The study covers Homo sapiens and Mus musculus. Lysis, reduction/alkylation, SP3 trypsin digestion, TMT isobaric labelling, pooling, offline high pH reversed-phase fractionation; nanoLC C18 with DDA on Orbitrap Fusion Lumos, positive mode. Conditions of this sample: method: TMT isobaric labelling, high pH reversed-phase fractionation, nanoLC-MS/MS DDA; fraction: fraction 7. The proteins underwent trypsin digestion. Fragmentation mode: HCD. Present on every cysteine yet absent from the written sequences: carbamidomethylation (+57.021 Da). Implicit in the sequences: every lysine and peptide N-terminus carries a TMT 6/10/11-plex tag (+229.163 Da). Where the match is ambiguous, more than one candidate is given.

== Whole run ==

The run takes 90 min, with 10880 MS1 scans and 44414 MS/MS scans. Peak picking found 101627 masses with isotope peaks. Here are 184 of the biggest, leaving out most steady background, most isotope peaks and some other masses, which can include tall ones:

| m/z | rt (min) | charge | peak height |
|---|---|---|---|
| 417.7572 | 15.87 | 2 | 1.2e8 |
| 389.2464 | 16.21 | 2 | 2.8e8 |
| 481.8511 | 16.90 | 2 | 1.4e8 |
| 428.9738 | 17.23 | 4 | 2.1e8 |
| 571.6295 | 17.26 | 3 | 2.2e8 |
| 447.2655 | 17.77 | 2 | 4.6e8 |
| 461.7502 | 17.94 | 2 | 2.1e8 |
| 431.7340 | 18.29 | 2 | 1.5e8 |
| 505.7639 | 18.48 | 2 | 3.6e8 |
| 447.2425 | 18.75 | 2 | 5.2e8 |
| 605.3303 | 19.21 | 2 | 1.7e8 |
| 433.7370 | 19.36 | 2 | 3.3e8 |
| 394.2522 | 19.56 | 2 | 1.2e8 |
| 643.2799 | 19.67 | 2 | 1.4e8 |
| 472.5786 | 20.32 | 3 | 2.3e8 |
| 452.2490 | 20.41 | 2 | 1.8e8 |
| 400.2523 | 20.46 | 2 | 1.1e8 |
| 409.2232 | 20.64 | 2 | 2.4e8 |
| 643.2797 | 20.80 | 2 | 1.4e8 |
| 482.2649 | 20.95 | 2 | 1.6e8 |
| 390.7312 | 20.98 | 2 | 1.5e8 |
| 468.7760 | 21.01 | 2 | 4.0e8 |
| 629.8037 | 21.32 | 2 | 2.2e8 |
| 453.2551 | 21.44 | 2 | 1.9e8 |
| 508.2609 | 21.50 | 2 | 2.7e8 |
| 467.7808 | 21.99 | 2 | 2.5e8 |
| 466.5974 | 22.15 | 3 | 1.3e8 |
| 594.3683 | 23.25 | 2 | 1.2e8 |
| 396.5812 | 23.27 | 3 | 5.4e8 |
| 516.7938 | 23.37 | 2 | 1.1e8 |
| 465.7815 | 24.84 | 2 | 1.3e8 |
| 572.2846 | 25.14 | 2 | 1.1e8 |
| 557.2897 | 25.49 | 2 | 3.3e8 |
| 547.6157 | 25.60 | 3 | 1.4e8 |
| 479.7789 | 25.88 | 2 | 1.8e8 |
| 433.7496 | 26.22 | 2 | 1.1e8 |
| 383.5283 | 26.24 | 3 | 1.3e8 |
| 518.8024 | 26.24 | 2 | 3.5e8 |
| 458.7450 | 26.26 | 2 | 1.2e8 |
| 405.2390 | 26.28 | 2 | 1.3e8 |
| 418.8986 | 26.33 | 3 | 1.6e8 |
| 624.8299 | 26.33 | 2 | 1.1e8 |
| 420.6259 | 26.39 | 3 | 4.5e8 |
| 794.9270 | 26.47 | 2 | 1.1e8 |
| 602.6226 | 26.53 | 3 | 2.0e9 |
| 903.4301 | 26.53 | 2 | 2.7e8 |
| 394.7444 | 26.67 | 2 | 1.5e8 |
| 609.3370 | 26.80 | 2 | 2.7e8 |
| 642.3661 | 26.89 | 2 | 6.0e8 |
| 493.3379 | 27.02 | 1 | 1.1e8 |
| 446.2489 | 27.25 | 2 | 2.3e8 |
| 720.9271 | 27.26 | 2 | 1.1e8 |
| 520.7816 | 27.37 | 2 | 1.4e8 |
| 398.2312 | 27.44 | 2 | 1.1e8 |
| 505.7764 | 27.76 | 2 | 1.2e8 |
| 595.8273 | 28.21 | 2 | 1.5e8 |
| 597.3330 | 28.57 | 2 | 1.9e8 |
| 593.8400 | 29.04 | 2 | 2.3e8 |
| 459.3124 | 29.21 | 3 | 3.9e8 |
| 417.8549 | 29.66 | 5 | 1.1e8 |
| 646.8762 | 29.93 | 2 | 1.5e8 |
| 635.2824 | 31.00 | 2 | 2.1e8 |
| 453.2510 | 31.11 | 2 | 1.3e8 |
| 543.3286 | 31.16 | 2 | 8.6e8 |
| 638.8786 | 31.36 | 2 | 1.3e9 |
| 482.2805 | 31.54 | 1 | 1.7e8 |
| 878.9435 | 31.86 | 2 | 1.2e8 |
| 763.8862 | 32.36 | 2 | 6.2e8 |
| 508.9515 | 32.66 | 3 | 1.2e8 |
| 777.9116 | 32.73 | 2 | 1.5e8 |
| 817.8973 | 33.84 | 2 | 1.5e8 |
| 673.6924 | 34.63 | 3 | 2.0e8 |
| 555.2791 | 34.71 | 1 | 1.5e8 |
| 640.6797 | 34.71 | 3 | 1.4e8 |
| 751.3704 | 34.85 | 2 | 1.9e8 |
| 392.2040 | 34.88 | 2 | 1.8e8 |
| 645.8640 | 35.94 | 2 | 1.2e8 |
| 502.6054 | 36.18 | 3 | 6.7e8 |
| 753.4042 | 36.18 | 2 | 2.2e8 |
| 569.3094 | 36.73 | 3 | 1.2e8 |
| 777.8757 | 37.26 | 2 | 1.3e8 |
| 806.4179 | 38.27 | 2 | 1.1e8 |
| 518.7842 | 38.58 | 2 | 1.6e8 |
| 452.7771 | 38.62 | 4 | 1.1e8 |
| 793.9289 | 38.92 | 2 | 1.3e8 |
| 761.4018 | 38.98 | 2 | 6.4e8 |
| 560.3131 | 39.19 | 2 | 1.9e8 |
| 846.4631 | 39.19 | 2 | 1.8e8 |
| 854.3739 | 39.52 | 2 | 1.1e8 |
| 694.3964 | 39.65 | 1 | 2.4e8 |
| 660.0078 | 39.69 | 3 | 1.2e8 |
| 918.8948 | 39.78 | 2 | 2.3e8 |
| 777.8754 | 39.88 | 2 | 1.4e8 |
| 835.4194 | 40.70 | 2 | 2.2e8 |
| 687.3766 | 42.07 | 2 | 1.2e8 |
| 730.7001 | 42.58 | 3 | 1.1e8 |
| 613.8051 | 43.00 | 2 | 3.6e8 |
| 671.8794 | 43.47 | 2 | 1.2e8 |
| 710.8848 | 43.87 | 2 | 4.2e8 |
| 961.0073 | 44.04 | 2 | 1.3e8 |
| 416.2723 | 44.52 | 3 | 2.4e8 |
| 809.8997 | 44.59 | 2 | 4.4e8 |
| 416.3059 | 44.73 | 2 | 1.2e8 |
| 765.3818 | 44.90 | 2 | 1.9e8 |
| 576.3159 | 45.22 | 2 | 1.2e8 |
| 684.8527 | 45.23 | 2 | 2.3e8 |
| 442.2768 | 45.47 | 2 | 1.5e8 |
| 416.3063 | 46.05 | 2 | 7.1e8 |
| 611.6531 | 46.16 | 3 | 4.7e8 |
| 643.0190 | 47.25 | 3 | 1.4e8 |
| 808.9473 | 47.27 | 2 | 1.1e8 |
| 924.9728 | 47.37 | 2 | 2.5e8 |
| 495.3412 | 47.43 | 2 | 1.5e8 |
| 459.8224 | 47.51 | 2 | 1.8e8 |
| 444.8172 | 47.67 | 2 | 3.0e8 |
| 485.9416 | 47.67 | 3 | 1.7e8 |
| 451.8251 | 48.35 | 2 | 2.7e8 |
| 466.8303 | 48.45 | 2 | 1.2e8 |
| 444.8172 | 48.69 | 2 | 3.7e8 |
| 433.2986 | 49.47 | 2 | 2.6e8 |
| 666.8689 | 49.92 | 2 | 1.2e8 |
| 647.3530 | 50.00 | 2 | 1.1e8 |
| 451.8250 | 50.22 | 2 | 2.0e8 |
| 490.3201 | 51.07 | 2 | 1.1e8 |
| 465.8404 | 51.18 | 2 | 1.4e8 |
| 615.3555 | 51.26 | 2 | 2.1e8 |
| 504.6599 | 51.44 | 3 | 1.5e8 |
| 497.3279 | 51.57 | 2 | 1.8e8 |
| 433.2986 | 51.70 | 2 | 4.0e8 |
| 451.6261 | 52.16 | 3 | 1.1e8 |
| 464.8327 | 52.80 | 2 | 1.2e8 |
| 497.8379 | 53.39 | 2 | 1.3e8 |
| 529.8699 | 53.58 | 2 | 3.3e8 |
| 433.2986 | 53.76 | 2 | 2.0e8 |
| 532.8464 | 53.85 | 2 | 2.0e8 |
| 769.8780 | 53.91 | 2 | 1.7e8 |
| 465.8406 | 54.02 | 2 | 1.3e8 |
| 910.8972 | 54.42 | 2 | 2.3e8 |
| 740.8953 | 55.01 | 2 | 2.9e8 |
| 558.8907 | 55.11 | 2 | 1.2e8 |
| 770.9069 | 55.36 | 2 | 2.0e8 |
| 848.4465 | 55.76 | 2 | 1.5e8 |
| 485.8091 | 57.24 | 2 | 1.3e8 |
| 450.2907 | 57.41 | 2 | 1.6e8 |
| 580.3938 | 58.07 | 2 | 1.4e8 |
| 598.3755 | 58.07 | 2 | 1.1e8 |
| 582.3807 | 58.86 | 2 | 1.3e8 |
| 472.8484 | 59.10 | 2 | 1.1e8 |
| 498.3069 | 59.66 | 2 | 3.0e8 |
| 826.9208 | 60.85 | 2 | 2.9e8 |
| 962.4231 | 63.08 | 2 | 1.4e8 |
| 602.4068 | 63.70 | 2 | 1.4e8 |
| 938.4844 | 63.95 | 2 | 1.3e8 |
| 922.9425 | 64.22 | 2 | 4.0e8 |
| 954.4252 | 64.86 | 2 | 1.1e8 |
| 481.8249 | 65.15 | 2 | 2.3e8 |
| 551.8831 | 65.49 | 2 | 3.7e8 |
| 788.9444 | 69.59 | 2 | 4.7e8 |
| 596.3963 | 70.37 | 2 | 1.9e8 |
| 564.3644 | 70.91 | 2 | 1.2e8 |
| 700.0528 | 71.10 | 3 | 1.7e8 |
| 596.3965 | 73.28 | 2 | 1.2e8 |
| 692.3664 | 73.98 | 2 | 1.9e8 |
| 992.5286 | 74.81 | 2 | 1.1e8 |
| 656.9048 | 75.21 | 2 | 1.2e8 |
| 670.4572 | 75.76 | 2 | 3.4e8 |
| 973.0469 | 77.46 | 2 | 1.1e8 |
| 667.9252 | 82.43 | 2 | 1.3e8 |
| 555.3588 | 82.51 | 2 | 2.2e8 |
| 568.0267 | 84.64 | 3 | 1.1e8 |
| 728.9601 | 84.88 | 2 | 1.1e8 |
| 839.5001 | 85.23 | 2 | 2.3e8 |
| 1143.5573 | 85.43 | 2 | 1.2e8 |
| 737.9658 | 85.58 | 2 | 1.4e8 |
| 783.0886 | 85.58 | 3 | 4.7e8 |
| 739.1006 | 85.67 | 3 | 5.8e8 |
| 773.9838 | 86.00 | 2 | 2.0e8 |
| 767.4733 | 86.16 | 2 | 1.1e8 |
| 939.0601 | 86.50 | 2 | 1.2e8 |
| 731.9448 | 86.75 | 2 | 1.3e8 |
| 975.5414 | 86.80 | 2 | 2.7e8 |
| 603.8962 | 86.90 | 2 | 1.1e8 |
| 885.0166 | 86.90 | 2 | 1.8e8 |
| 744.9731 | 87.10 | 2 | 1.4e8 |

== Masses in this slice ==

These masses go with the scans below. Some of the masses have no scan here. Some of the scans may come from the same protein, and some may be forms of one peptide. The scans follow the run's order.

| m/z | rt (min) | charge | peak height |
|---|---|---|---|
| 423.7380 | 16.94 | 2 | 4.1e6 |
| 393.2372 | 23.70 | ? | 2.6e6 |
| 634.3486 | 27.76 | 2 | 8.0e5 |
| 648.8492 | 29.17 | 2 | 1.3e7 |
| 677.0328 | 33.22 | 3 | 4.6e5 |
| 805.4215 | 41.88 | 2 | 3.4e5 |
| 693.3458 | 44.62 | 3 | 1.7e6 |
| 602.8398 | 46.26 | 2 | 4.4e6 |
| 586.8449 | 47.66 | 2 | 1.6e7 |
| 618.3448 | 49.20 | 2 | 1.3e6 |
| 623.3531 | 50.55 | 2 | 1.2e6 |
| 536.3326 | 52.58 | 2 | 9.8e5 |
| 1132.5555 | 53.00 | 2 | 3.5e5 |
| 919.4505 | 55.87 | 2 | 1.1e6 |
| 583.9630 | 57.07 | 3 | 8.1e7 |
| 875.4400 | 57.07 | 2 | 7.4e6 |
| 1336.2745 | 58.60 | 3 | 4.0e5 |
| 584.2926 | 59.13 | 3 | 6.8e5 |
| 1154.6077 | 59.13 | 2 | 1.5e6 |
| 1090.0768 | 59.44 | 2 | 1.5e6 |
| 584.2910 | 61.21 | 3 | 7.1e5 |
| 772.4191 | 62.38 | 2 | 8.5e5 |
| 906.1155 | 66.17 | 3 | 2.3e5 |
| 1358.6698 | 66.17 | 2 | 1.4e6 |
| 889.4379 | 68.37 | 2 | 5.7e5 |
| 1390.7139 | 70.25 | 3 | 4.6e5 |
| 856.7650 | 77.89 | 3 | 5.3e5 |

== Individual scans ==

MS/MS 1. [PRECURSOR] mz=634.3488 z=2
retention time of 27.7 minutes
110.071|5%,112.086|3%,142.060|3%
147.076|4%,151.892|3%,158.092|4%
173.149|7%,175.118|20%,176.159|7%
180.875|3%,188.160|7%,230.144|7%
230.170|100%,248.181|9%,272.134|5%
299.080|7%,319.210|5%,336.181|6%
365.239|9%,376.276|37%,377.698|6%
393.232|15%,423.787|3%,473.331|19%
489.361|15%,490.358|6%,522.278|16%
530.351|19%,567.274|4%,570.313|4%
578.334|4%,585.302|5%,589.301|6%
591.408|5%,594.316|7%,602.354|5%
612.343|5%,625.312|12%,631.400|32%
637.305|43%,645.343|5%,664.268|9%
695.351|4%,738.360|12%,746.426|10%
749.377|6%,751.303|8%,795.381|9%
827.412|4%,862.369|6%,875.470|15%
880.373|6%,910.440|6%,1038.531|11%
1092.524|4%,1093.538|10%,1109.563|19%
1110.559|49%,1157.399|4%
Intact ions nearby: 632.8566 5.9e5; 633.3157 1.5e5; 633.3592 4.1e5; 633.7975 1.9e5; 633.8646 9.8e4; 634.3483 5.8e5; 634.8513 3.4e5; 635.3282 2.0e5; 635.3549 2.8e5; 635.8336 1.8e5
Identified fragments: 376.276 (y1 +K), 473.331 (y2 +P), 530.351 (y3 +G), 631.400 (y4 +T), 746.426 (y5 +D), 875.470 (y6 +E), 393.232 (b1 +Y), 522.278 (b2 +E), 637.305 (b3 +D), 738.360 (b4 +T), 795.381 (b5 +G), 365.239 (a1), 230.170 (whole tag)
Best hit: YEDTGPK (99%)
From: Calmegin (Clgn, P52194)

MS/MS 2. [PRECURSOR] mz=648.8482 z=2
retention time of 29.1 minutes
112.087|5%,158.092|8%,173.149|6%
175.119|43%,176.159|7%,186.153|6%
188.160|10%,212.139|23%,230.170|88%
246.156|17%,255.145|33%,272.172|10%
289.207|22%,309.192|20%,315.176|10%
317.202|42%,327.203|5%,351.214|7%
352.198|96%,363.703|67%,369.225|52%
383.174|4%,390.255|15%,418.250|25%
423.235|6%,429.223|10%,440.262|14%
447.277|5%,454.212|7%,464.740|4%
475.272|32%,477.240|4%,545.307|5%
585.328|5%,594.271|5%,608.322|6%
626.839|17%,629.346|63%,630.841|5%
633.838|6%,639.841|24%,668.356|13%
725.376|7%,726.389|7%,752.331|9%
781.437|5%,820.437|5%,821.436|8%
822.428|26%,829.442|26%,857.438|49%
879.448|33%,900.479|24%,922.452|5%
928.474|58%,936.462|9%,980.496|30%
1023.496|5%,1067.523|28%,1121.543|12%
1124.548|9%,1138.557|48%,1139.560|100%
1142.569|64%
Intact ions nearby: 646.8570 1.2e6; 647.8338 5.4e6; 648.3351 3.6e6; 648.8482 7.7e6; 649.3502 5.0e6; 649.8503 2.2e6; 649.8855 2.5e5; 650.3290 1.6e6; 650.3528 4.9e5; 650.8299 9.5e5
Identified fragments: 175.119 (y1 +R), 272.172 (y2 +P), 369.225 (y3 +P), 440.262 (y4 +A), 668.356 (y6 +PM), 725.376 (y7 +G), 822.428 (y8 +P), 879.448 (y9 +G), 980.496 (y10 +T), 317.202 (b1 +S), 418.250 (b2 +T), 475.272 (b3 +G), 629.346 (b5 +PG), 857.438 (b7 +PM), 928.474 (b8 +A), 158.092 (y1-NH3), 255.145 (y2-NH3), 351.214 (y3-H2O), 352.198 (y3-NH3), 423.235 (y4-NH3), 289.207 (a1), 390.255 (a2), 447.277 (a3), 829.442 (a7), 900.479 (a8), 639.841 (precursor-H2O++), 383.174 (int PGPM), 454.212 (int PGPMA), 112.087 (Imm-R-NH3), 230.170 (whole tag)
Best hit: STGPGPMAPPR (99%)
From: Transcription intermediary factor 1-beta (Trim28, Q62318)

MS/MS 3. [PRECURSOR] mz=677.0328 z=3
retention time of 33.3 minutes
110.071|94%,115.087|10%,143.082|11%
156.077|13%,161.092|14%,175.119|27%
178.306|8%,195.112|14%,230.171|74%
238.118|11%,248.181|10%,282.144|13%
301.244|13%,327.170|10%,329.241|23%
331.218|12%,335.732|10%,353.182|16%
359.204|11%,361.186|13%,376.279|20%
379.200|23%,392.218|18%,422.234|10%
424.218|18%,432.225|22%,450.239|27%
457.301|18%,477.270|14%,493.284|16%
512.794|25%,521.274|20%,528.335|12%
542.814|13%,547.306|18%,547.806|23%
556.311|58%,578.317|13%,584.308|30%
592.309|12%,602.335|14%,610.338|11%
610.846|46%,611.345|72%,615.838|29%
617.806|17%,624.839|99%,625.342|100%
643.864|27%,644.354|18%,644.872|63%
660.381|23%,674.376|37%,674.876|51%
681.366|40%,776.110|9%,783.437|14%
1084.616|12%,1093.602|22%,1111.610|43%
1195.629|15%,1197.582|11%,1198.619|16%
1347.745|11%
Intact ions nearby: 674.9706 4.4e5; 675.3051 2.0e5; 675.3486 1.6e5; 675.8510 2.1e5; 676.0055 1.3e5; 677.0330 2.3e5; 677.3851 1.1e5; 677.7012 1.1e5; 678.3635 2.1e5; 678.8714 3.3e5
Identified fragments: 161.092 (y2 +AA), 584.308 (y7), 681.366 (y8 +P), 783.437 (b5), 392.218 (b5++), 477.270 (b7++ +VA), 512.794 (b8++ +A), 1111.610 (b9 +S), 556.311 (b9++), 624.839 (b10++ +H), 1347.745 (b11 +V), 674.376 (b11++), 143.082 (y2-H2O), 450.239 (y10-H2O++), 1093.602 (b9-H2O), 547.306 (b9-H2O++), 615.838 (b10-H2O++), 282.144 (int PPS), 327.170 (int PSAA), 353.182 (int PPSA), 379.200 (int PPPS), 424.218 (int PPSAA), 521.274 (int PPPSAA), 110.071 (Imm-H), 230.171 (whole tag), 547.806 (b9-H2O++ isotope), 625.342 (b10++ isotope), 674.876 (b11++ isotope)
Best hit: NRPADVAASHVPPPSAAAA at M+1 (90%)
From: Phospholipid transfer protein (Pltp, P55065)

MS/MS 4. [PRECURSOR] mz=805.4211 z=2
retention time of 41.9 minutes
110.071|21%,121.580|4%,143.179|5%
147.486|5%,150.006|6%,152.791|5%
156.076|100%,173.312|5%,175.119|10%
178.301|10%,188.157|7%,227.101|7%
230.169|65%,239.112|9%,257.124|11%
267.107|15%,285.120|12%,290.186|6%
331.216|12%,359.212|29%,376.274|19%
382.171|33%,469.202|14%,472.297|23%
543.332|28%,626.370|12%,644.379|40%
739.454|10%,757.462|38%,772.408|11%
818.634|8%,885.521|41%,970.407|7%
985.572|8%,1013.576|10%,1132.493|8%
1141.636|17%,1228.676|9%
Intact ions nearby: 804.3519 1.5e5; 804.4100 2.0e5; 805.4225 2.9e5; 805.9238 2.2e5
Identified fragments: 156.076 (y1 +H), 285.120 (y2 +E), 382.171 (y3 +P), 469.202 (y4 +S), 359.212 (b1 +E), 472.297 (b2 +L), 543.332 (b3 +A), 644.379 (b4 +T), 757.462 (b5 +L), 885.521 (b6 +Q), 1013.576 (b7 +Q), 1141.636 (b8 +Q), 1228.676 (b9 +S), 267.107 (y2-H2O), 626.370 (b4-H2O), 739.454 (b5-H2O), 331.216 (a1), 227.101 (int PE), 257.124 (int QQ), 110.071 (Imm-H), 230.169 (whole tag)
Best hit: ELATLQQQSPEH (99%)
From: Ras GTPase-activating-like protein IQGAP1 (Iqgap1, Q9JKF1)

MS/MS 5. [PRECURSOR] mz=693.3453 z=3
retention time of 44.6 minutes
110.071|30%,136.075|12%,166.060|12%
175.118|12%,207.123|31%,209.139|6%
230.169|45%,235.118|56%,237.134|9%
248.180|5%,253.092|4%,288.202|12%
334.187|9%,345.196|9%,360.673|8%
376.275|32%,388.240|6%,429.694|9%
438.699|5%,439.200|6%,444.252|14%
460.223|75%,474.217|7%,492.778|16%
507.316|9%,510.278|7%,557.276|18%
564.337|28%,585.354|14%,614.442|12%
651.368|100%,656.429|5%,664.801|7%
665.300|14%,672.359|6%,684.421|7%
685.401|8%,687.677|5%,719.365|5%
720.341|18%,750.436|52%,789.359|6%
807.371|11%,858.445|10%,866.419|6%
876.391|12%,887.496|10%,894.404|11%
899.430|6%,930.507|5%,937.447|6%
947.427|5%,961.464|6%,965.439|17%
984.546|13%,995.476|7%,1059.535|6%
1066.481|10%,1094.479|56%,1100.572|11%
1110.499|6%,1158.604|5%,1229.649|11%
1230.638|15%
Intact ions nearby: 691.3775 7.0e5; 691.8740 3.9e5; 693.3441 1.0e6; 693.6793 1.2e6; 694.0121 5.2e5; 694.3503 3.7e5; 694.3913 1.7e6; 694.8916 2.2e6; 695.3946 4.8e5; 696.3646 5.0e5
Identified fragments: 376.275 (y1 +K), 507.316 (y2 +M), 564.337 (y3 +G), 651.368 (y4 +S), 750.436 (y5 +V), 887.496 (y6 +H), 444.252 (y6++), 984.546 (y7 +P), 492.778 (y7++), 345.196 (b1 +D), 460.223 (b2 +D), 557.276 (b3 +P), 720.341 (b4 +Y), 807.371 (b5 +S), 894.404 (b6 +S), 965.439 (b7 +A), 1094.479 (b8 +E), 664.801 (b10++ +PH), 789.359 (b5-H2O), 876.391 (b6-H2O), 947.427 (b7-H2O), 937.447 (a7), 1066.481 (a8), 687.677 (precursor-NH3+++), 207.123 (int PH-CO), 209.139 (int HV-CO), 235.118 (int PH), 237.134 (int HV), 334.187 (int PHV), 110.071 (Imm-H), 136.075 (Imm-Y), 230.169 (whole tag)
Best hit: DDPYSSAEPHVSGMK (99%)
From: Transcription intermediary factor 1-beta (Trim28, Q62318)

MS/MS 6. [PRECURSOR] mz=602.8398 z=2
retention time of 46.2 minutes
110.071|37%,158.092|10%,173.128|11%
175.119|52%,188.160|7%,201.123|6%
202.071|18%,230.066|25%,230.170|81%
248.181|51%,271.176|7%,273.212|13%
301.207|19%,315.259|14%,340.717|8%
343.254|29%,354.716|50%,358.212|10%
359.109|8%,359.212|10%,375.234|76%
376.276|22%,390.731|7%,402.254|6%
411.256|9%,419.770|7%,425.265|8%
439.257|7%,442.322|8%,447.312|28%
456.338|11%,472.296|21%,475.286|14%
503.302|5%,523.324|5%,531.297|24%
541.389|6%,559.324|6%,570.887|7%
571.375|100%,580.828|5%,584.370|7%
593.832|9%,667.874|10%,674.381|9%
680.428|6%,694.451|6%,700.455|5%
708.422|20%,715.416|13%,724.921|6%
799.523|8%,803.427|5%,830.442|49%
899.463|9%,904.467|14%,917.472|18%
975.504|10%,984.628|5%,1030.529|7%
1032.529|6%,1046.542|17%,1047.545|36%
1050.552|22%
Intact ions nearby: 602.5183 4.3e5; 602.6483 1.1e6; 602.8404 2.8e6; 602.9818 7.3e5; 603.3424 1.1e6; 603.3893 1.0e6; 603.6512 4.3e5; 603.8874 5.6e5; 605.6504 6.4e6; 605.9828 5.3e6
Identified fragments: 175.119 (y1 +R), 375.234 (y3 +SL), 674.381 (y6 +AID), 803.427 (y7 +E), 904.467 (y8 +T), 301.207 (b1 +A), 402.254 (b2 +T), 531.297 (b3 +E), 715.416 (b5 +AI), 830.442 (b6 +D), 917.472 (b7 +S), 158.092 (y1-NH3), 271.176 (y2-NH3), 358.212 (y3-NH3), 899.463 (b7-H2O), 273.212 (a1), 503.302 (a3), 593.832 (precursor-H2O++), 230.170 (whole tag)
Best hit: ATEAIDSLR (99%)
From: F-box only protein 28 (Fbxo28, Q8BIG4)

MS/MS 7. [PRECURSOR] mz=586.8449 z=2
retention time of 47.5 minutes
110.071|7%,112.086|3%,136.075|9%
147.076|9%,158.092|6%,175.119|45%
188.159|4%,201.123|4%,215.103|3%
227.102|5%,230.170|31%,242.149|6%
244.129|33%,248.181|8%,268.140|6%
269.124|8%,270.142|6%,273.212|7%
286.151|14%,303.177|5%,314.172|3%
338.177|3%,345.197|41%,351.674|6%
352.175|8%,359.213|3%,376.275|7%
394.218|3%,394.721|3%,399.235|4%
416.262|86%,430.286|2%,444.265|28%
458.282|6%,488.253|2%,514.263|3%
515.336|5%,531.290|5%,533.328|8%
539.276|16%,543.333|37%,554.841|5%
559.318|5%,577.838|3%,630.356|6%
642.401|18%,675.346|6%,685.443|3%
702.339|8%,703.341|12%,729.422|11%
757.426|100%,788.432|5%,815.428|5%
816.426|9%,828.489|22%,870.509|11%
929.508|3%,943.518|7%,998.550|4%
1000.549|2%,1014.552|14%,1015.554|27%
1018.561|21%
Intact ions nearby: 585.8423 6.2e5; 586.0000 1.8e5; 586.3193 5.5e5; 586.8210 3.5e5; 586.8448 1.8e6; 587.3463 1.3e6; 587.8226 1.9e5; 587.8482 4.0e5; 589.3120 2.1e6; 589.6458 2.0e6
Identified fragments: 175.119 (y1 +R), 303.177 (y2 +Q), 416.262 (y3 +I), 531.290 (y4 +D), 630.356 (y5 +V), 729.422 (y6 +V), 828.489 (y7 +V), 345.197 (b1 +D), 444.265 (b2 +V), 543.333 (b3 +V), 642.401 (b4 +V), 757.426 (b5 +D), 870.509 (b6 +I), 158.092 (y1-NH3), 286.151 (y2-NH3), 399.235 (y3-NH3), 514.263 (y4-NH3), 515.336 (a3), 577.838 (precursor-H2O++), 215.103 (int VD), 242.149 (int IQ), 314.172 (int VVD), 112.086 (Imm-R-NH3), 230.170 (whole tag)
Best hit: DVVVDIQR (99%)
From: Nuclear migration protein nudC (Nudc, O35685)

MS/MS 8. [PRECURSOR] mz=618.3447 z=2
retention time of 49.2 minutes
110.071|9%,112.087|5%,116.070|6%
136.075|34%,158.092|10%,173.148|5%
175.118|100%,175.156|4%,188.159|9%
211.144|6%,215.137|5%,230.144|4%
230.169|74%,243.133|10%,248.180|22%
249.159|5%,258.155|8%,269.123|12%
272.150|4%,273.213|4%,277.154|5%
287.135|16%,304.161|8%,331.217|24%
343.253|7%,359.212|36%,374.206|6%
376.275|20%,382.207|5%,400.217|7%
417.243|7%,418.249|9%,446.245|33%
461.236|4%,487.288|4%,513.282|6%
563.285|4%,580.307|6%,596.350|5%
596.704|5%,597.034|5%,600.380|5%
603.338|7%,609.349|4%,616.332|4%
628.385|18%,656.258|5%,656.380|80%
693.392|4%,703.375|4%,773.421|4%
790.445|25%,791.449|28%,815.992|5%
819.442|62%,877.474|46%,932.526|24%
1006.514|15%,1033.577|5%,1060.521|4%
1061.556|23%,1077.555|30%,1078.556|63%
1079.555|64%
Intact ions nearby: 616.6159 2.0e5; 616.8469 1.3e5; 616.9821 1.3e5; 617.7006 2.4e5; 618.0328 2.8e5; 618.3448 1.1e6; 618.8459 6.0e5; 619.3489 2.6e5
Identified fragments: 175.118 (y1 +R), 304.161 (y2 +E), 417.243 (y3 +L), 580.307 (y4 +Y), 693.392 (y5 +L), 790.445 (y6 +P), 877.474 (y7 +S), 359.212 (b1 +E), 446.245 (b2 +S), 656.380 (b4 +PL), 819.442 (b5 +Y), 932.526 (b6 +L), 158.092 (y1-NH3), 287.135 (y2-NH3), 400.217 (y3-NH3), 563.285 (y4-NH3), 773.421 (y6-NH3), 331.217 (a1), 418.249 (a2), 628.385 (a4), 791.449 (a5), 211.144 (int PL), 215.137 (int LE-CO), 243.133 (int LE), 249.159 (int LY-CO), 277.154 (int LY), 374.206 (int PLY), 461.236 (int SPLY), 487.288 (int PLYL), 616.332 (int PLYLE), 112.087 (Imm-R-NH3), 136.075 (Imm-Y), 230.169 (whole tag)
Best hit: ESPLYLER (99%)
From: N-acetyl-beta-glucosaminyl-glycoprotein 4-beta-N-acetylgalactosaminyltransferase 1 (B4galnt4, Q766D5)

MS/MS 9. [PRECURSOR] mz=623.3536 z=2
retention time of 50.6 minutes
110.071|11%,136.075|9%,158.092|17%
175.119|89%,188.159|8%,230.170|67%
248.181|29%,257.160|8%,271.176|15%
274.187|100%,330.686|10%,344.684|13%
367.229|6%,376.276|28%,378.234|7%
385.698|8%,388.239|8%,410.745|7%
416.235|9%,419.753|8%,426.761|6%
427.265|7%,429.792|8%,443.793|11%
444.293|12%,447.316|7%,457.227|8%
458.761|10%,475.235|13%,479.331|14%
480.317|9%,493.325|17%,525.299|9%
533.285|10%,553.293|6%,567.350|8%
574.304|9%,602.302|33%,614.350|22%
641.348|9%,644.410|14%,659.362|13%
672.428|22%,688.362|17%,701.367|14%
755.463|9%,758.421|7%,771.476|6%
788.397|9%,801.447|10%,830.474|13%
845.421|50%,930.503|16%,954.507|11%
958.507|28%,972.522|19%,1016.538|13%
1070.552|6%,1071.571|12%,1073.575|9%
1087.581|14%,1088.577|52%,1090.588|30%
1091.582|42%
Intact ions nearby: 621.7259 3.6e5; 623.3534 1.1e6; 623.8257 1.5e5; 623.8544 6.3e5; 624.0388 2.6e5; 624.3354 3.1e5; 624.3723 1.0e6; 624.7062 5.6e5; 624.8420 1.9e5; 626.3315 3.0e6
Identified fragments: 175.119 (y1 +R), 644.410 (y6), 830.474 (y8 +GE), 416.235 (b2 +GE), 602.302 (b4 +GE), 701.367 (b5 +V), 788.397 (b6 +S), 845.421 (b7 +G), 958.507 (b8 +L), 158.092 (y1-NH3), 271.176 (y2-NH3), 388.239 (a2), 574.304 (a4), 614.350 (precursor-H2O++), 230.170 (whole tag)
Best hit: GEGEVSGLLR (99%)
From: Transcription intermediary factor 1-beta (Trim28, Q62318)

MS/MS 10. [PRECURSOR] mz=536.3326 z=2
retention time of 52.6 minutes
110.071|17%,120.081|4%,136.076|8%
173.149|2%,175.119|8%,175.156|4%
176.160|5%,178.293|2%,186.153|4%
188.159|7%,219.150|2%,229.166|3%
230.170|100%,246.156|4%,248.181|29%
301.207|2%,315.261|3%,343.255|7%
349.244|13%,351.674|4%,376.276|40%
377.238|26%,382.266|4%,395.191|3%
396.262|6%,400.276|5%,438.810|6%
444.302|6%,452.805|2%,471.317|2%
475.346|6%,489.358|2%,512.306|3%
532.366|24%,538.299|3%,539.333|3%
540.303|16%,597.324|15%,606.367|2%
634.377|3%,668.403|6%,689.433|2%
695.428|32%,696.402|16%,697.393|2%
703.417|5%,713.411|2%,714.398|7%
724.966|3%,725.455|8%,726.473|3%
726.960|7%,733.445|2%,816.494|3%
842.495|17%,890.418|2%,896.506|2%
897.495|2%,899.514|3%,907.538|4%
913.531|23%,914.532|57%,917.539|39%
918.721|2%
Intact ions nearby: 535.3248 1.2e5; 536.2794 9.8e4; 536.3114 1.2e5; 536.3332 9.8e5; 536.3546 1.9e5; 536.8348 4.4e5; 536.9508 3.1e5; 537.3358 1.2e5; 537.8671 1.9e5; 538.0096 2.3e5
Identified fragments: none made
Best hit: none found

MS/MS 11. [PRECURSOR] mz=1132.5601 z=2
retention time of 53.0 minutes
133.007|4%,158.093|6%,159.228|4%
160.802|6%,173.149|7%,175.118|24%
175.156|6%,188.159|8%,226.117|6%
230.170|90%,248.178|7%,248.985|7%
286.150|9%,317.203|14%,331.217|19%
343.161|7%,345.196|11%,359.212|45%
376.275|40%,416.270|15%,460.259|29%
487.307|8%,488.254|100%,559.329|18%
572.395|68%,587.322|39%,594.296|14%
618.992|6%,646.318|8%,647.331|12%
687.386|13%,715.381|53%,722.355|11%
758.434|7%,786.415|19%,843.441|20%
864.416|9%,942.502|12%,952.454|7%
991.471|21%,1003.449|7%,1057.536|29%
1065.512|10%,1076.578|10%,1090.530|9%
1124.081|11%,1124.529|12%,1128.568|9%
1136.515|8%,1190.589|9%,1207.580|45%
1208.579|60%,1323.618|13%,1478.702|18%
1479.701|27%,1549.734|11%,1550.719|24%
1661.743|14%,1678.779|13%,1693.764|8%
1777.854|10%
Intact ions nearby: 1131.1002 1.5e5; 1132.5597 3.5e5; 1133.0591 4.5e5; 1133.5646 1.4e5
Identified fragments: 175.118 (y1 +R), 594.296 (y4 +QYQ), 722.355 (y5 +Q), 1065.512 (y9), 1207.580 (y11 +AA), 1478.702 (y14 +GVD), 1549.734 (y15 +A), 359.212 (b1 +E), 488.254 (b2 +E), 587.322 (b3 +V), 715.381 (b4 +Q), 786.415 (b5 +A), 843.441 (b6 +G), 942.502 (b7 +V), 1057.536 (b8 +D), 1128.568 (b9 +A), 158.093 (y1-NH3), 286.150 (y2-NH3), 331.217 (a1), 460.259 (a2), 559.329 (a3), 687.386 (a4), 343.161 (int AGVD), 230.170 (whole tag), 1208.579 (y11 isotope), 1479.701 (y14 isotope)
Best hit: EEVQAGVDAANSAAQQYQR (99%)
From: Ras GTPase-activating-like protein IQGAP1 (Iqgap1, Q9JKF1)

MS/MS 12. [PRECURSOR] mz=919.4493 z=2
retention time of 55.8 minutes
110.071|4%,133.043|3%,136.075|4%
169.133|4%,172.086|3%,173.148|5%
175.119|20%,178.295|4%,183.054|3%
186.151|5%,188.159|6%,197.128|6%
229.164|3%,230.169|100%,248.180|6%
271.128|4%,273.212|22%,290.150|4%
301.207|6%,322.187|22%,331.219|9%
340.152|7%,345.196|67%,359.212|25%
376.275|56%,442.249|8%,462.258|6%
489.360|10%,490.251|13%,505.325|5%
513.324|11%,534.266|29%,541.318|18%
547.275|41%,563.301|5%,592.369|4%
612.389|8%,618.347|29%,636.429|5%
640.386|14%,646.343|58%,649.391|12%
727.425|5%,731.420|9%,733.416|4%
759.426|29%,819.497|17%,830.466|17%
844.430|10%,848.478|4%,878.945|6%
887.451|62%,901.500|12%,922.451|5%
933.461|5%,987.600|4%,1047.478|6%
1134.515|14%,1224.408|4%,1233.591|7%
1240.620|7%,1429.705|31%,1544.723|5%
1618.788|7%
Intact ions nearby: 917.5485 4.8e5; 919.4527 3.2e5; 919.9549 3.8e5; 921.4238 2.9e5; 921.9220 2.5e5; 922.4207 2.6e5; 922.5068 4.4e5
Identified fragments: 175.119 (y1 +R), 322.187 (y2 +F), 345.196 (b1 +D), 442.249 (b2 +P), 541.318 (b3 +V), 640.386 (b4 +V), 534.266 (y4-CH4SO), 1047.478 (y9-CH4SO), 1134.515 (y10-CH4SO), 1233.591 (y11-CH4SO), 1429.705 (y13-CH4SO), 513.324 (a3), 612.389 (a4), 887.451 (precursor-CH4SO++), 230.169 (whole tag)
Best hit: DPVVSNGNLDM[Oxidation]EFR (85%)
From: Phospholipid transfer protein (Pltp, P55065)

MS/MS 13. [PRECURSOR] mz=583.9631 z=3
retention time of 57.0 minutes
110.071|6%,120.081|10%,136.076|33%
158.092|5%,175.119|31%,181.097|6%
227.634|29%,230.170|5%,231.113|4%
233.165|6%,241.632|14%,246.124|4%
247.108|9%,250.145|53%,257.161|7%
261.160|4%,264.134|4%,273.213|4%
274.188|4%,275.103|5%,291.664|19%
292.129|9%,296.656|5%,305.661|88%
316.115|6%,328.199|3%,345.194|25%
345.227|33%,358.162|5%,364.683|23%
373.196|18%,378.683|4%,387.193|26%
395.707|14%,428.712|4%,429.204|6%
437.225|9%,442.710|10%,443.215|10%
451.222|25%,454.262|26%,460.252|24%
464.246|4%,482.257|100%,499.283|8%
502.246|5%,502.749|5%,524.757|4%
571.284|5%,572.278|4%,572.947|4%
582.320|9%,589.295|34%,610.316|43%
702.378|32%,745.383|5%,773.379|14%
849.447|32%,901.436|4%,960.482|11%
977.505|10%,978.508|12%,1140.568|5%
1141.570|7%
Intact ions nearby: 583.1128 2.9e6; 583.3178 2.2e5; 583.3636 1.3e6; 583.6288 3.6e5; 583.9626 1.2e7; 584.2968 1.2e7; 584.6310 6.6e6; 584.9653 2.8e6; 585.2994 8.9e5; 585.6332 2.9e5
Identified fragments: 175.119 (y1 +R), 274.188 (y2 +V), 345.227 (y3 +A), 460.252 (y4 +D), 589.295 (y5 +E), 702.378 (y6 +L), 849.447 (y7 +F), 977.505 (y8 +Q), 1140.568 (y9 +Y), 345.194 (b1 +D), 482.257 (b2 +H), 241.632 (b2++), 610.316 (b3 +Q), 305.661 (b3++), 773.379 (b4 +Y), 387.193 (b4++), 901.436 (b5 +Q), 451.222 (b5++), 524.757 (b6++ +F), 158.092 (y1-NH3), 257.161 (y2-NH3), 328.199 (y3-NH3), 571.284 (y5-H2O), 960.482 (y8-NH3), 464.246 (b2-H2O), 296.656 (b3-H2O++), 378.683 (b4-NH3++), 442.710 (b5-NH3++), 454.262 (a2), 582.320 (a3), 745.383 (a4), 233.165 (int FL-CO), 261.160 (int FL), 264.134 (int QY-CO), 292.129 (int QY), 316.115 (int EDA), 358.162 (int LED), 110.071 (Imm-H), 120.081 (Imm-F), 136.076 (Imm-Y), 230.170 (whole tag), 443.215 (b5-NH3++ isotope), 978.508 (y8 isotope)
Best hit: DHQYQFLEDAVR (99%)
From: Transcription intermediary factor 1-beta (Trim28, Q62318)

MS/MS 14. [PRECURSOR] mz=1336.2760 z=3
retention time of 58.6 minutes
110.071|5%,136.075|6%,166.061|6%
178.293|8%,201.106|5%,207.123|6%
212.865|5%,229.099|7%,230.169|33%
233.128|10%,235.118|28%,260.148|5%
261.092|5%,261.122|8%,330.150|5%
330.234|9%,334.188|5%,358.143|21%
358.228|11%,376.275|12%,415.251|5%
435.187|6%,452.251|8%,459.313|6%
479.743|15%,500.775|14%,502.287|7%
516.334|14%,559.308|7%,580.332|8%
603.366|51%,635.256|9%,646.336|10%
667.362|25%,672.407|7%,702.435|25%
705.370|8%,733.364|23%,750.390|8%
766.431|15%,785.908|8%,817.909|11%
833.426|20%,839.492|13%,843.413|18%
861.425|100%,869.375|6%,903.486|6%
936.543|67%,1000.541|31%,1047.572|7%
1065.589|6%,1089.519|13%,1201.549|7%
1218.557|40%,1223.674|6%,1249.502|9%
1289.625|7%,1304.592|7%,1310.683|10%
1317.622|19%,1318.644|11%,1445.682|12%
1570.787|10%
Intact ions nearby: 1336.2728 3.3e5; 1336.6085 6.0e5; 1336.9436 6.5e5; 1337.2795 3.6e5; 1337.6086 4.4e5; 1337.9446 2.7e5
Identified fragments: 376.275 (y1 +K), 580.332 (y3 +GM[Oxidation]), 667.362 (y4 +S), 334.188 (y4++), 766.431 (y5 +V), 903.486 (y6 +H), 452.251 (y6++), 1000.541 (y7 +P), 500.775 (y7++), 817.909 (y13++), 358.228 (b1 +Q), 415.251 (b2 +G), 502.287 (b3 +S), 559.308 (b4 +G), 646.336 (b5 +S), 733.364 (b6 +S), 861.425 (b7 +Q), 1089.519 (b9 +PM), 1218.557 (b10 +E), 1317.622 (b11 +V), 1445.682 (b12 +Q), 459.313 (y2-CH4SO), 516.334 (y3-CH4SO), 603.366 (y4-CH4SO), 702.435 (y5-CH4SO), 839.492 (y6-CH4SO), 936.543 (y7-CH4SO), 1065.589 (y8-CH4SO), 1310.683 (y11-CH4SO), 785.908 (y13-CH4SO++), 843.413 (b7-H2O), 1201.549 (b10-NH3), 330.234 (a1), 705.370 (a6), 833.426 (a7), 1289.625 (a11), 201.106 (int PM-CO), 207.123 (int PH-CO), 229.099 (int PM), 233.128 (int PY-CO), 235.118 (int PH), 261.092 (int ME), 261.122 (int PY), 358.143 (int PME), 435.187 (int PYSS), 110.071 (Imm-H), 136.075 (Imm-Y), 230.169 (whole tag)
Best hit: QGSGSSQPMEVQEGYGFGSDDPYSSAEPHVSGM[Oxidation]K (99%)
From: Transcription intermediary factor 1-beta (Trim28, Q62318)

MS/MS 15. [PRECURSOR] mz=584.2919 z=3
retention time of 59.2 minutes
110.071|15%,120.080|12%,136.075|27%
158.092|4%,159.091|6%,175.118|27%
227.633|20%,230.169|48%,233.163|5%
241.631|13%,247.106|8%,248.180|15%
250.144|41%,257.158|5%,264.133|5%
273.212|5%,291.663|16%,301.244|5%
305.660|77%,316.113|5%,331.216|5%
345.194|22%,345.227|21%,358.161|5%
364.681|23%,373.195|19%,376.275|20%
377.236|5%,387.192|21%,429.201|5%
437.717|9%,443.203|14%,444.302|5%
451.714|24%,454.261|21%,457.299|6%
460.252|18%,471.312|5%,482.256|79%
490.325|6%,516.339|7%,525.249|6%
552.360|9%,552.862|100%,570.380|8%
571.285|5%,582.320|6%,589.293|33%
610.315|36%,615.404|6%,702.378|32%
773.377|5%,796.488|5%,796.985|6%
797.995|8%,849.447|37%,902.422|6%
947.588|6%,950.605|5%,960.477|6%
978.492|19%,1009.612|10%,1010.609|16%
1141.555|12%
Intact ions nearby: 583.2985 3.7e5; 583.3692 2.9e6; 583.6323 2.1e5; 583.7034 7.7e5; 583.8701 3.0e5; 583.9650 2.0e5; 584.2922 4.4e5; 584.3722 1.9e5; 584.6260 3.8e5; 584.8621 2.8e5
Compared with scan 13, the neutral mass is about 0.99 Da heavier. The peaks in common include that scan's b4, b4++, y1, y3, y4, y5, y6 and y7. Moved by the same mass, divided by the ion's charge: that scan's b5 to 902.422, b5++ to 451.714, b6++ to 525.249, y8 to 978.492, y9 to 1141.555.
Identified fragments: 175.118 (y1 +R), 345.227 (y3 +AV), 460.252 (y4 +D), 589.293 (y5 +E), 702.378 (y6 +L), 849.447 (y7 +F), 978.492 (y8 +Q[Deamidated]), 1141.555 (y9 +Y), 571.285 (y9++), 345.194 (b1 +D), 482.256 (b2 +H), 241.631 (b2++), 610.315 (b3 +Q), 305.660 (b3++), 773.377 (b4 +Y), 387.192 (b4++), 902.422 (b5 +Q[Deamidated]), 451.714 (b5++), 525.249 (b6++ +F), 158.092 (y1-NH3), 257.158 (y2-NH3), 960.477 (y8-H2O), 443.203 (b5-NH3++), 454.261 (a2), 582.320 (a3), 316.113 (int EDA), 358.161 (int LED), 429.201 (int LEDA), 110.071 (Imm-H), 120.080 (Imm-F), 136.075 (Imm-Y), 230.169 (whole tag)
Best hit: DHQYQ[Deamidated]FLEDAVR (99%)
From: Transcription intermediary factor 1-beta (Trim28, Q62318)

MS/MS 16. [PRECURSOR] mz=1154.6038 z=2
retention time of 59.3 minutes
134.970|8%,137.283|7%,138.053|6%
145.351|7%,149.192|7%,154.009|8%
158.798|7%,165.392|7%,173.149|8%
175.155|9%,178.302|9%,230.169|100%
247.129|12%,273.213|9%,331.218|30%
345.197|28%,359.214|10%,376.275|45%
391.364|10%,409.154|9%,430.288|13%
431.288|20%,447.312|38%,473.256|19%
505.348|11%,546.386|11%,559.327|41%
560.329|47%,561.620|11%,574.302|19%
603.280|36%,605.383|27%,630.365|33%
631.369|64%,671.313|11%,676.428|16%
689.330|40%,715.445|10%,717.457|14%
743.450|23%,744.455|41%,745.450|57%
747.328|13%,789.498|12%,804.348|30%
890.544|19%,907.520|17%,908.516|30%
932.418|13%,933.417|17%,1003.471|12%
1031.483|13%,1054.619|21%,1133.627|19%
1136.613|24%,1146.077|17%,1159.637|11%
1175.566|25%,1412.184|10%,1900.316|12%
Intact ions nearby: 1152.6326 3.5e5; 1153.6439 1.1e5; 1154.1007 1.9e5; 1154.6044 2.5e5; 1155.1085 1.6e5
Identified fragments: 376.275 (y1 +K), 605.383 (y3 +TQ), 676.428 (y4 +A), 789.498 (y5 +L), 345.197 (b1 +D), 473.256 (b2 +Q), 574.302 (b3 +T), 689.330 (b4 +D), 804.348 (b5 +D), 932.418 (b6 +Q), 1031.483 (b7 +V), 630.365 (y10-NH3++), 671.313 (b4-H2O), 230.169 (whole tag), 933.417 (b6 isotope)
Best hit: DQTDDQVTIDSALATQK at M+1 (90%)
From: Isocitrate dehydrogenase [NADP], mitochondrial (IDH2, P48735, Homo sapiens)

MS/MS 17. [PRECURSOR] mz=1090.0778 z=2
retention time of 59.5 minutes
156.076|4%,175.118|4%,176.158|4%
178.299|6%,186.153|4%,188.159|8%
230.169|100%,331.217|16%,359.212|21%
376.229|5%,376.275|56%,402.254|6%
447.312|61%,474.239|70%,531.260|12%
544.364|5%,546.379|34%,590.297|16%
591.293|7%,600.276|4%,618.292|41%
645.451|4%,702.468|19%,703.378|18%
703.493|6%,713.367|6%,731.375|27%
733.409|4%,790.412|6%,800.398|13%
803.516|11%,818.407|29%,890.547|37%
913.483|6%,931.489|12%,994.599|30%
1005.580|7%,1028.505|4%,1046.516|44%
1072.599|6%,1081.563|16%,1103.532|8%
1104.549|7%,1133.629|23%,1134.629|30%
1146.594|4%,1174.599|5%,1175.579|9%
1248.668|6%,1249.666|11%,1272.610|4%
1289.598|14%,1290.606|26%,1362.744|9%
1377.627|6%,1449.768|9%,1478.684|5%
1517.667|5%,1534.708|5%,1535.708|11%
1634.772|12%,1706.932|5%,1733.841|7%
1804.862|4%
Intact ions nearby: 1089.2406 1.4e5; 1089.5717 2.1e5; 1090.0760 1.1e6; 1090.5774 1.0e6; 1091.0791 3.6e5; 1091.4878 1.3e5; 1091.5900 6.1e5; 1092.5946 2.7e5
Identified fragments: 376.275 (y1 +K), 447.312 (y2 +A), 546.379 (y3 +V), 645.451 (y4 +V), 702.468 (y5 +G), 803.516 (y6 +T), 890.547 (y7 +S), 1005.580 (y8 +D), 1133.629 (y10 +GA), 1248.668 (y11 +D), 359.212 (b1 +E), 474.239 (b2 +D), 531.260 (b3 +G), 618.292 (b4 +S), 731.375 (b5 +L), 818.407 (b6 +S), 931.489 (b7 +L), 1046.516 (b8 +D), 1103.532 (b9 +G), 1289.598 (b11 +AD), 1534.708 (b14 +STG), 600.276 (b4-H2O), 713.367 (b5-H2O), 800.398 (b6-H2O), 913.483 (b7-H2O), 1028.505 (b8-H2O), 331.217 (a1), 590.297 (a4), 703.378 (a5), 790.412 (a6), 1081.563 (precursor-NH3++), 230.169 (whole tag), 1134.629 (y10 isotope)
Best hit: EDGSLSLDGADSTGVVAK (99%)
From: Transcription intermediary factor 1-beta (Trim28, Q62318)

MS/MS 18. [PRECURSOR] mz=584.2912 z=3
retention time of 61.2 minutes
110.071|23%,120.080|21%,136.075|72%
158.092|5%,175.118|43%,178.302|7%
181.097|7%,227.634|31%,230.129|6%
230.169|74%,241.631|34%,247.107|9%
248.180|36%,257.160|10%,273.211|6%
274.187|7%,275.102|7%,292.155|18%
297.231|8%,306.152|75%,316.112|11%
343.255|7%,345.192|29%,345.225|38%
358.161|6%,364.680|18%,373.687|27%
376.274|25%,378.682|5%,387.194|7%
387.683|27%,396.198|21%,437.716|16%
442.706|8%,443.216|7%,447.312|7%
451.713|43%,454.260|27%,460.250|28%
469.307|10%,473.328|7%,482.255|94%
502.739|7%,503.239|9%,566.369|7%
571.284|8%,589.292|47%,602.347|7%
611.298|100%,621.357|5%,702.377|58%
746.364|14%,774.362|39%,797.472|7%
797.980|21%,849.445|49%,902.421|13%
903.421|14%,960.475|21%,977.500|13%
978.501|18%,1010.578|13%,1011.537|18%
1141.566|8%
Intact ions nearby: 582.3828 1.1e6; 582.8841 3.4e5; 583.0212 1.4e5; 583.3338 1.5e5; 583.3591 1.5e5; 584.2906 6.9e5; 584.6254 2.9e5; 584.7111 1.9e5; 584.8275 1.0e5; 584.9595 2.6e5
Same precursor as scan 15, but 2 min later. A modification may sit on another residue here, which would move the fragments between the two sites. Shared peaks include that scan's b5, b5++, y1, y3, y4, y5, y6 and y7.
Identified fragments: 175.118 (y1 +R), 274.187 (y2 +V), 345.225 (y3 +A), 460.250 (y4 +D), 589.292 (y5 +E), 702.377 (y6 +L), 849.445 (y7 +F), 977.500 (y8 +Q), 345.192 (b1 +D), 482.255 (b2 +H), 241.631 (b2++), 611.298 (b3 +Q[Deamidated]), 306.152 (b3++), 774.362 (b4 +Y), 387.683 (b4++), 902.421 (b5 +Q), 451.713 (b5++), 158.092 (y1-NH3), 257.160 (y2-NH3), 571.284 (y5-H2O), 960.475 (y8-NH3), 378.682 (b4-H2O++), 442.706 (b5-H2O++), 454.260 (a2), 746.364 (a4), 316.112 (int EDA), 358.161 (int LED), 110.071 (Imm-H), 120.080 (Imm-F), 136.075 (Imm-Y), 230.169 (whole tag), 903.421 (b5 isotope)
Best hit: DHQ[Deamidated]YQFLEDAVR (99%)
From: Transcription intermediary factor 1-beta (Trim28, Q62318)

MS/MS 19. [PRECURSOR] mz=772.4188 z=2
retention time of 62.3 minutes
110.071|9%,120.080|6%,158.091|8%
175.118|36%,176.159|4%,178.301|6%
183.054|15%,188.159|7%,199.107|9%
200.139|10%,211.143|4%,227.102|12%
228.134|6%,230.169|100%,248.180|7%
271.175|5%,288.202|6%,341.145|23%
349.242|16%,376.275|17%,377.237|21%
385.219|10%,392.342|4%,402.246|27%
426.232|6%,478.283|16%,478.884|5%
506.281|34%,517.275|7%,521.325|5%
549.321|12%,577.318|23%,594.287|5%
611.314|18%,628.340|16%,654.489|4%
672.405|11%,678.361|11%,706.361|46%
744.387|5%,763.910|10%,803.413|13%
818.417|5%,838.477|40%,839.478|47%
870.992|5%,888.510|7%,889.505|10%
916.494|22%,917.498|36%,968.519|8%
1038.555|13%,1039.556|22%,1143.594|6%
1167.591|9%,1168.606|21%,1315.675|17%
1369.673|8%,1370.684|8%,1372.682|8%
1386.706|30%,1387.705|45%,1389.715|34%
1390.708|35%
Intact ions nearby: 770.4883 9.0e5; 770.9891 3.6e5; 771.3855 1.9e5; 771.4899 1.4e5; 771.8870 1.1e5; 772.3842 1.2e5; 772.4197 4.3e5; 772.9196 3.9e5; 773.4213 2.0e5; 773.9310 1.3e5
Identified fragments: 175.118 (y1 +R), 288.202 (y2 +I), 402.246 (y3 +N), 628.340 (y5 +PE), 838.477 (y7 +PL), 1038.555 (y9 +AE), 1167.591 (y10 +E), 377.237 (b1 +F), 506.281 (b2 +E), 577.318 (b3 +A), 706.361 (b4 +E), 803.413 (b5 +P), 916.494 (b6 +L), 158.091 (y1-NH3), 271.175 (y2-NH3), 385.219 (y3-NH3), 611.314 (y5-NH3), 349.242 (a1), 478.283 (a2), 549.321 (a3), 678.361 (a4), 763.910 (precursor-NH3++), 341.145 (int PEN), 120.080 (Imm-F), 230.169 (whole tag)
Best hit: FEAEPLPENIR (99%)
From: Phosphatidylinositol 4-kinase type 2-beta (Pi4k2b, Q8CBQ5)

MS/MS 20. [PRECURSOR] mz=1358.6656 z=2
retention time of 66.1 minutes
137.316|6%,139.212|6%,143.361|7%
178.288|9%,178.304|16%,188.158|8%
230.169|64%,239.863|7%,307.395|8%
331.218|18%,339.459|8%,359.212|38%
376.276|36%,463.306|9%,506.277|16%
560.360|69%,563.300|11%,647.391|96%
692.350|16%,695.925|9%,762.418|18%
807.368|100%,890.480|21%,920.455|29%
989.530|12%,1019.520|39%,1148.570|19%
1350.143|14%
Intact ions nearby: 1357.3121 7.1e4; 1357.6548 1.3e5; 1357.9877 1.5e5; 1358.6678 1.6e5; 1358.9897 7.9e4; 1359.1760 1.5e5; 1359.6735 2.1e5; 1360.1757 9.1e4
Identified fragments: 376.276 (y1 +K), 463.306 (y2 +S), 560.360 (y3 +P), 647.391 (y4 +S), 762.418 (y5 +D), 890.480 (y6 +Q), 989.530 (y7 +V), 359.212 (b1 +E), 506.277 (b2 +F), 563.300 (b3 +G), 692.350 (b4 +E), 807.368 (b5 +D), 920.455 (b6 +L), 1019.520 (b7 +V), 1148.570 (b8 +E), 331.218 (a1), 1350.143 (precursor-NH3++), 230.169 (whole tag)
Best hit: EFGEDLVEQNSSYVQDSPSK (99%)
From: mRNA cap guanine-N(7) methyltransferase (Rnmt, Q9D0L8)

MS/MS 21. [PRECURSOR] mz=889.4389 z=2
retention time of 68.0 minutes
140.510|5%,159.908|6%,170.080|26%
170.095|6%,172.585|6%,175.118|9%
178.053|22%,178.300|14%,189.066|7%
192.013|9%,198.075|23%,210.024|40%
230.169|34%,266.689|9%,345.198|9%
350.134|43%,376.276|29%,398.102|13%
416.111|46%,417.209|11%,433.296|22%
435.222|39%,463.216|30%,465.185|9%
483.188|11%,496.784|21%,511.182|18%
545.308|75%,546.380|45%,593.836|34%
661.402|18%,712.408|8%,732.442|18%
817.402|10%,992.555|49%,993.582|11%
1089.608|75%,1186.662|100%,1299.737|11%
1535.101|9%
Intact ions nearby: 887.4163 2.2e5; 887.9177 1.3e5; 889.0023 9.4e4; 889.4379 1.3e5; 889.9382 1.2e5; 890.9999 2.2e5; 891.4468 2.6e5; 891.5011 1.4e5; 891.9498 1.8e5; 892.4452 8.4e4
Identified fragments: none made
Best hit: no confident match

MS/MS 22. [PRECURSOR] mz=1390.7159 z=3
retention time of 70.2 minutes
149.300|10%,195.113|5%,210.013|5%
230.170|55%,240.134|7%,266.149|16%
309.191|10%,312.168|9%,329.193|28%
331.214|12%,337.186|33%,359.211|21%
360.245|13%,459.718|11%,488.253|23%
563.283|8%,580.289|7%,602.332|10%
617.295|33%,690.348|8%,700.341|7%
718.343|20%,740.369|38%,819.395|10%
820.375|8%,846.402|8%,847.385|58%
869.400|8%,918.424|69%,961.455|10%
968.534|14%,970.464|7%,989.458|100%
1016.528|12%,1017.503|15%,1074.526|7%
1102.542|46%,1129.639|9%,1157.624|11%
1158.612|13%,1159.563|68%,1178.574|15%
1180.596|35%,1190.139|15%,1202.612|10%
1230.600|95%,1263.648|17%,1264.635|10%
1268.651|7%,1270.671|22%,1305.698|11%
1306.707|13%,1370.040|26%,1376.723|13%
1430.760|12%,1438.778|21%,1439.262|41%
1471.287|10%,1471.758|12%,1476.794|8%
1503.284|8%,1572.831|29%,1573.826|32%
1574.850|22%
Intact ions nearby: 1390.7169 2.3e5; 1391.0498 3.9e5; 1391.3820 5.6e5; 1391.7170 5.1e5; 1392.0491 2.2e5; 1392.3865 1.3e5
Identified fragments: 329.193 (y3 +GPR), 740.369 (y8), 869.400 (y9 +E), 970.464 (y10 +T), 1180.596 (y12 +PL), 359.211 (b1 +E), 488.253 (b2 +E), 617.295 (b3 +E), 718.343 (b4 +T), 847.385 (b5 +E), 918.424 (b6 +A), 989.458 (b7 +A), 1102.542 (b8 +I), 1159.563 (b9 +G), 1230.600 (b10 +A), 312.168 (y3-NH3), 1572.831 (y16-CH4SO), 331.214 (a1), 690.348 (a4), 819.395 (a5), 1202.612 (a10), 195.113 (int PP), 240.134 (int PAA), 266.149 (int APP), 337.186 (int APPA), 563.283 (int PPAAPE), 230.170 (whole tag), 1573.826 (y16-CH4SO isotope)
Best hit: EEETEAAIGAPPAAPEGPETKPVLM[Oxidation]PLTEGPGAEGPR (90%)
From: Transcription intermediary factor 1-beta (Trim28, Q62318)

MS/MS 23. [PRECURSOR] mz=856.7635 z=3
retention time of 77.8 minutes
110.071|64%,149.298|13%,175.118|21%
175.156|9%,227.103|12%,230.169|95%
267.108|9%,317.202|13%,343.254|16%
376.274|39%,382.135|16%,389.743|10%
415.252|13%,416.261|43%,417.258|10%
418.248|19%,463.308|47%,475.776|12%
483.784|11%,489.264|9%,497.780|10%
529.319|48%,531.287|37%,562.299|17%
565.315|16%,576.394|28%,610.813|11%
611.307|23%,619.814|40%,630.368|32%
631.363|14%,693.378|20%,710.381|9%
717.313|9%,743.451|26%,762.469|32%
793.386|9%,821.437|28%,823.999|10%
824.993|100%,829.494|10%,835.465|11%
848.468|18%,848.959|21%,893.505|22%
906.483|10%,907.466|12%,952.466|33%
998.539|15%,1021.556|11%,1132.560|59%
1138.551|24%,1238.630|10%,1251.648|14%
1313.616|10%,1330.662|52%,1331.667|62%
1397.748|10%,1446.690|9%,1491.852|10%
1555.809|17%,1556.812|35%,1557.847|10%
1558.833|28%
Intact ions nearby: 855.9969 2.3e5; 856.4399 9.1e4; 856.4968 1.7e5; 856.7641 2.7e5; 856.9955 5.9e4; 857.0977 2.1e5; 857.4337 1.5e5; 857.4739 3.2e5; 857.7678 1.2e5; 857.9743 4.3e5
Identified fragments: 175.118 (y1 +R), 416.261 (y3 +IQ), 531.287 (y4 +D), 793.386 (y6 +FD), 1132.560 (y9 +PEI), 1330.662 (y11 +PT), 343.254 (b1 +L), 529.319 (b3 +AD), 630.368 (b4 +T), 743.451 (b5 +L), 497.780 (b7++ +NH), 562.299 (b8++ +E), 1238.630 (b9 +D), 619.814 (b9++), 1313.616 (y11-NH3), 489.264 (b7-NH3++), 610.813 (b9-H2O++), 611.307 (b9-NH3++), 382.135 (int HED), 717.313 (int PEIFDD), 110.071 (Imm-H), 230.169 (whole tag), 1331.667 (y11 isotope)
Best hit: LADTLNHEDPTPEIFDDIQR (99%)
From: Sorting nexin-13 (Snx13, Q6PHS6)

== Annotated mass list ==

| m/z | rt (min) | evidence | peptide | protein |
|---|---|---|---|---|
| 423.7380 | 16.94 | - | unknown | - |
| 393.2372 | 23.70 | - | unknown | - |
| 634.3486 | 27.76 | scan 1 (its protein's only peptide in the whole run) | YEDTGPK | Clgn (rests on one peptide) |
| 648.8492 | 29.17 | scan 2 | STGPGPMAPPR | Trim28 |
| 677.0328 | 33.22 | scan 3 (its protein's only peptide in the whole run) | NRPADVAASHVPPPSAAAA at M+1 | Pltp (rests on one peptide) |
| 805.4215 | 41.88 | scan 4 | ELATLQQQSPEH | Iqgap1 |
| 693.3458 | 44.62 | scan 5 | DDPYSSAEPHVSGMK | Trim28 |
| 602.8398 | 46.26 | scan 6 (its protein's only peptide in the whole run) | ATEAIDSLR | Fbxo28 (rests on one peptide) |
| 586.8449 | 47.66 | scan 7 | DVVVDIQR | Nudc |
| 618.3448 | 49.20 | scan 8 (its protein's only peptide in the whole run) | ESPLYLER | B4galnt4 (rests on one peptide) |
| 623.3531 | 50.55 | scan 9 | GEGEVSGLLR | Trim28 |
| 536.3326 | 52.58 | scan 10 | unknown | - |
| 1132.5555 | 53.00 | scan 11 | EEVQAGVDAANSAAQQYQR | Iqgap1 |
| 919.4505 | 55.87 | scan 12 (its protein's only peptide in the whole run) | DPVVSNGNLDM[Oxidation]EFR | Pltp (rests on one peptide) |
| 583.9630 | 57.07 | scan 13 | DHQYQFLEDAVR | Trim28 |
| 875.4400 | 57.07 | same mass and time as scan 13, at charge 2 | DHQYQFLEDAVR | Trim28 |
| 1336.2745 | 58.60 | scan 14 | QGSGSSQPMEVQEGYGFGSDDPYSSAEPHVSGM[Oxidation]K | Trim28 |
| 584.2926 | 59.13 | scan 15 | DHQYQ[Deamidated]FLEDAVR | Trim28 |
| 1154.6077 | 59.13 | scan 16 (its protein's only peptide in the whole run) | DQTDDQVTIDSALATQK at M+1 | IDH2 (rests on one peptide) |
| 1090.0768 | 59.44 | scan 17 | EDGSLSLDGADSTGVVAK | Trim28 |
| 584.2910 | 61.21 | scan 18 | DHQ[Deamidated]YQFLEDAVR | Trim28 |
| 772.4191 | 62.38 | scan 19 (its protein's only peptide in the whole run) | FEAEPLPENIR | Pi4k2b (rests on one peptide) |
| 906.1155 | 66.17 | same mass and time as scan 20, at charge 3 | EFGEDLVEQNSSYVQDSPSK | Rnmt |
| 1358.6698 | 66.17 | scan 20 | EFGEDLVEQNSSYVQDSPSK | Rnmt |
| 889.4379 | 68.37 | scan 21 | unknown | - |
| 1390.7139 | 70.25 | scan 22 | EEETEAAIGAPPAAPEGPETKPVLM[Oxidation]PLTEGPGAEGPR | Trim28 |
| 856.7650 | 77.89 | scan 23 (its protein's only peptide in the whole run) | LADTLNHEDPTPEIFDDIQR | Snx13 (rests on one peptide) |

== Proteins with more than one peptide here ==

- Scans 2, 5, 9, 13, 14, 15, 17, 18 and 22: 7 peptides of Transcription intermediary factor 1-beta (Trim28, Q62318). These scans cover residues 240-251, 418-428, 436-469, 474-483, 555-591 and 678-695 of its 834 residues.
- Scans 3 and 12: 2 peptides of Phospholipid transfer protein (Pltp, P55065). These scans cover residues 222-235 and 475-493 of its 493 residues.
- Scans 4 and 11: 2 peptides of Ras GTPase-activating-like protein IQGAP1 (Iqgap1, Q9JKF1). These scans cover residues 369-387 and 432-443 of its 1657 residues.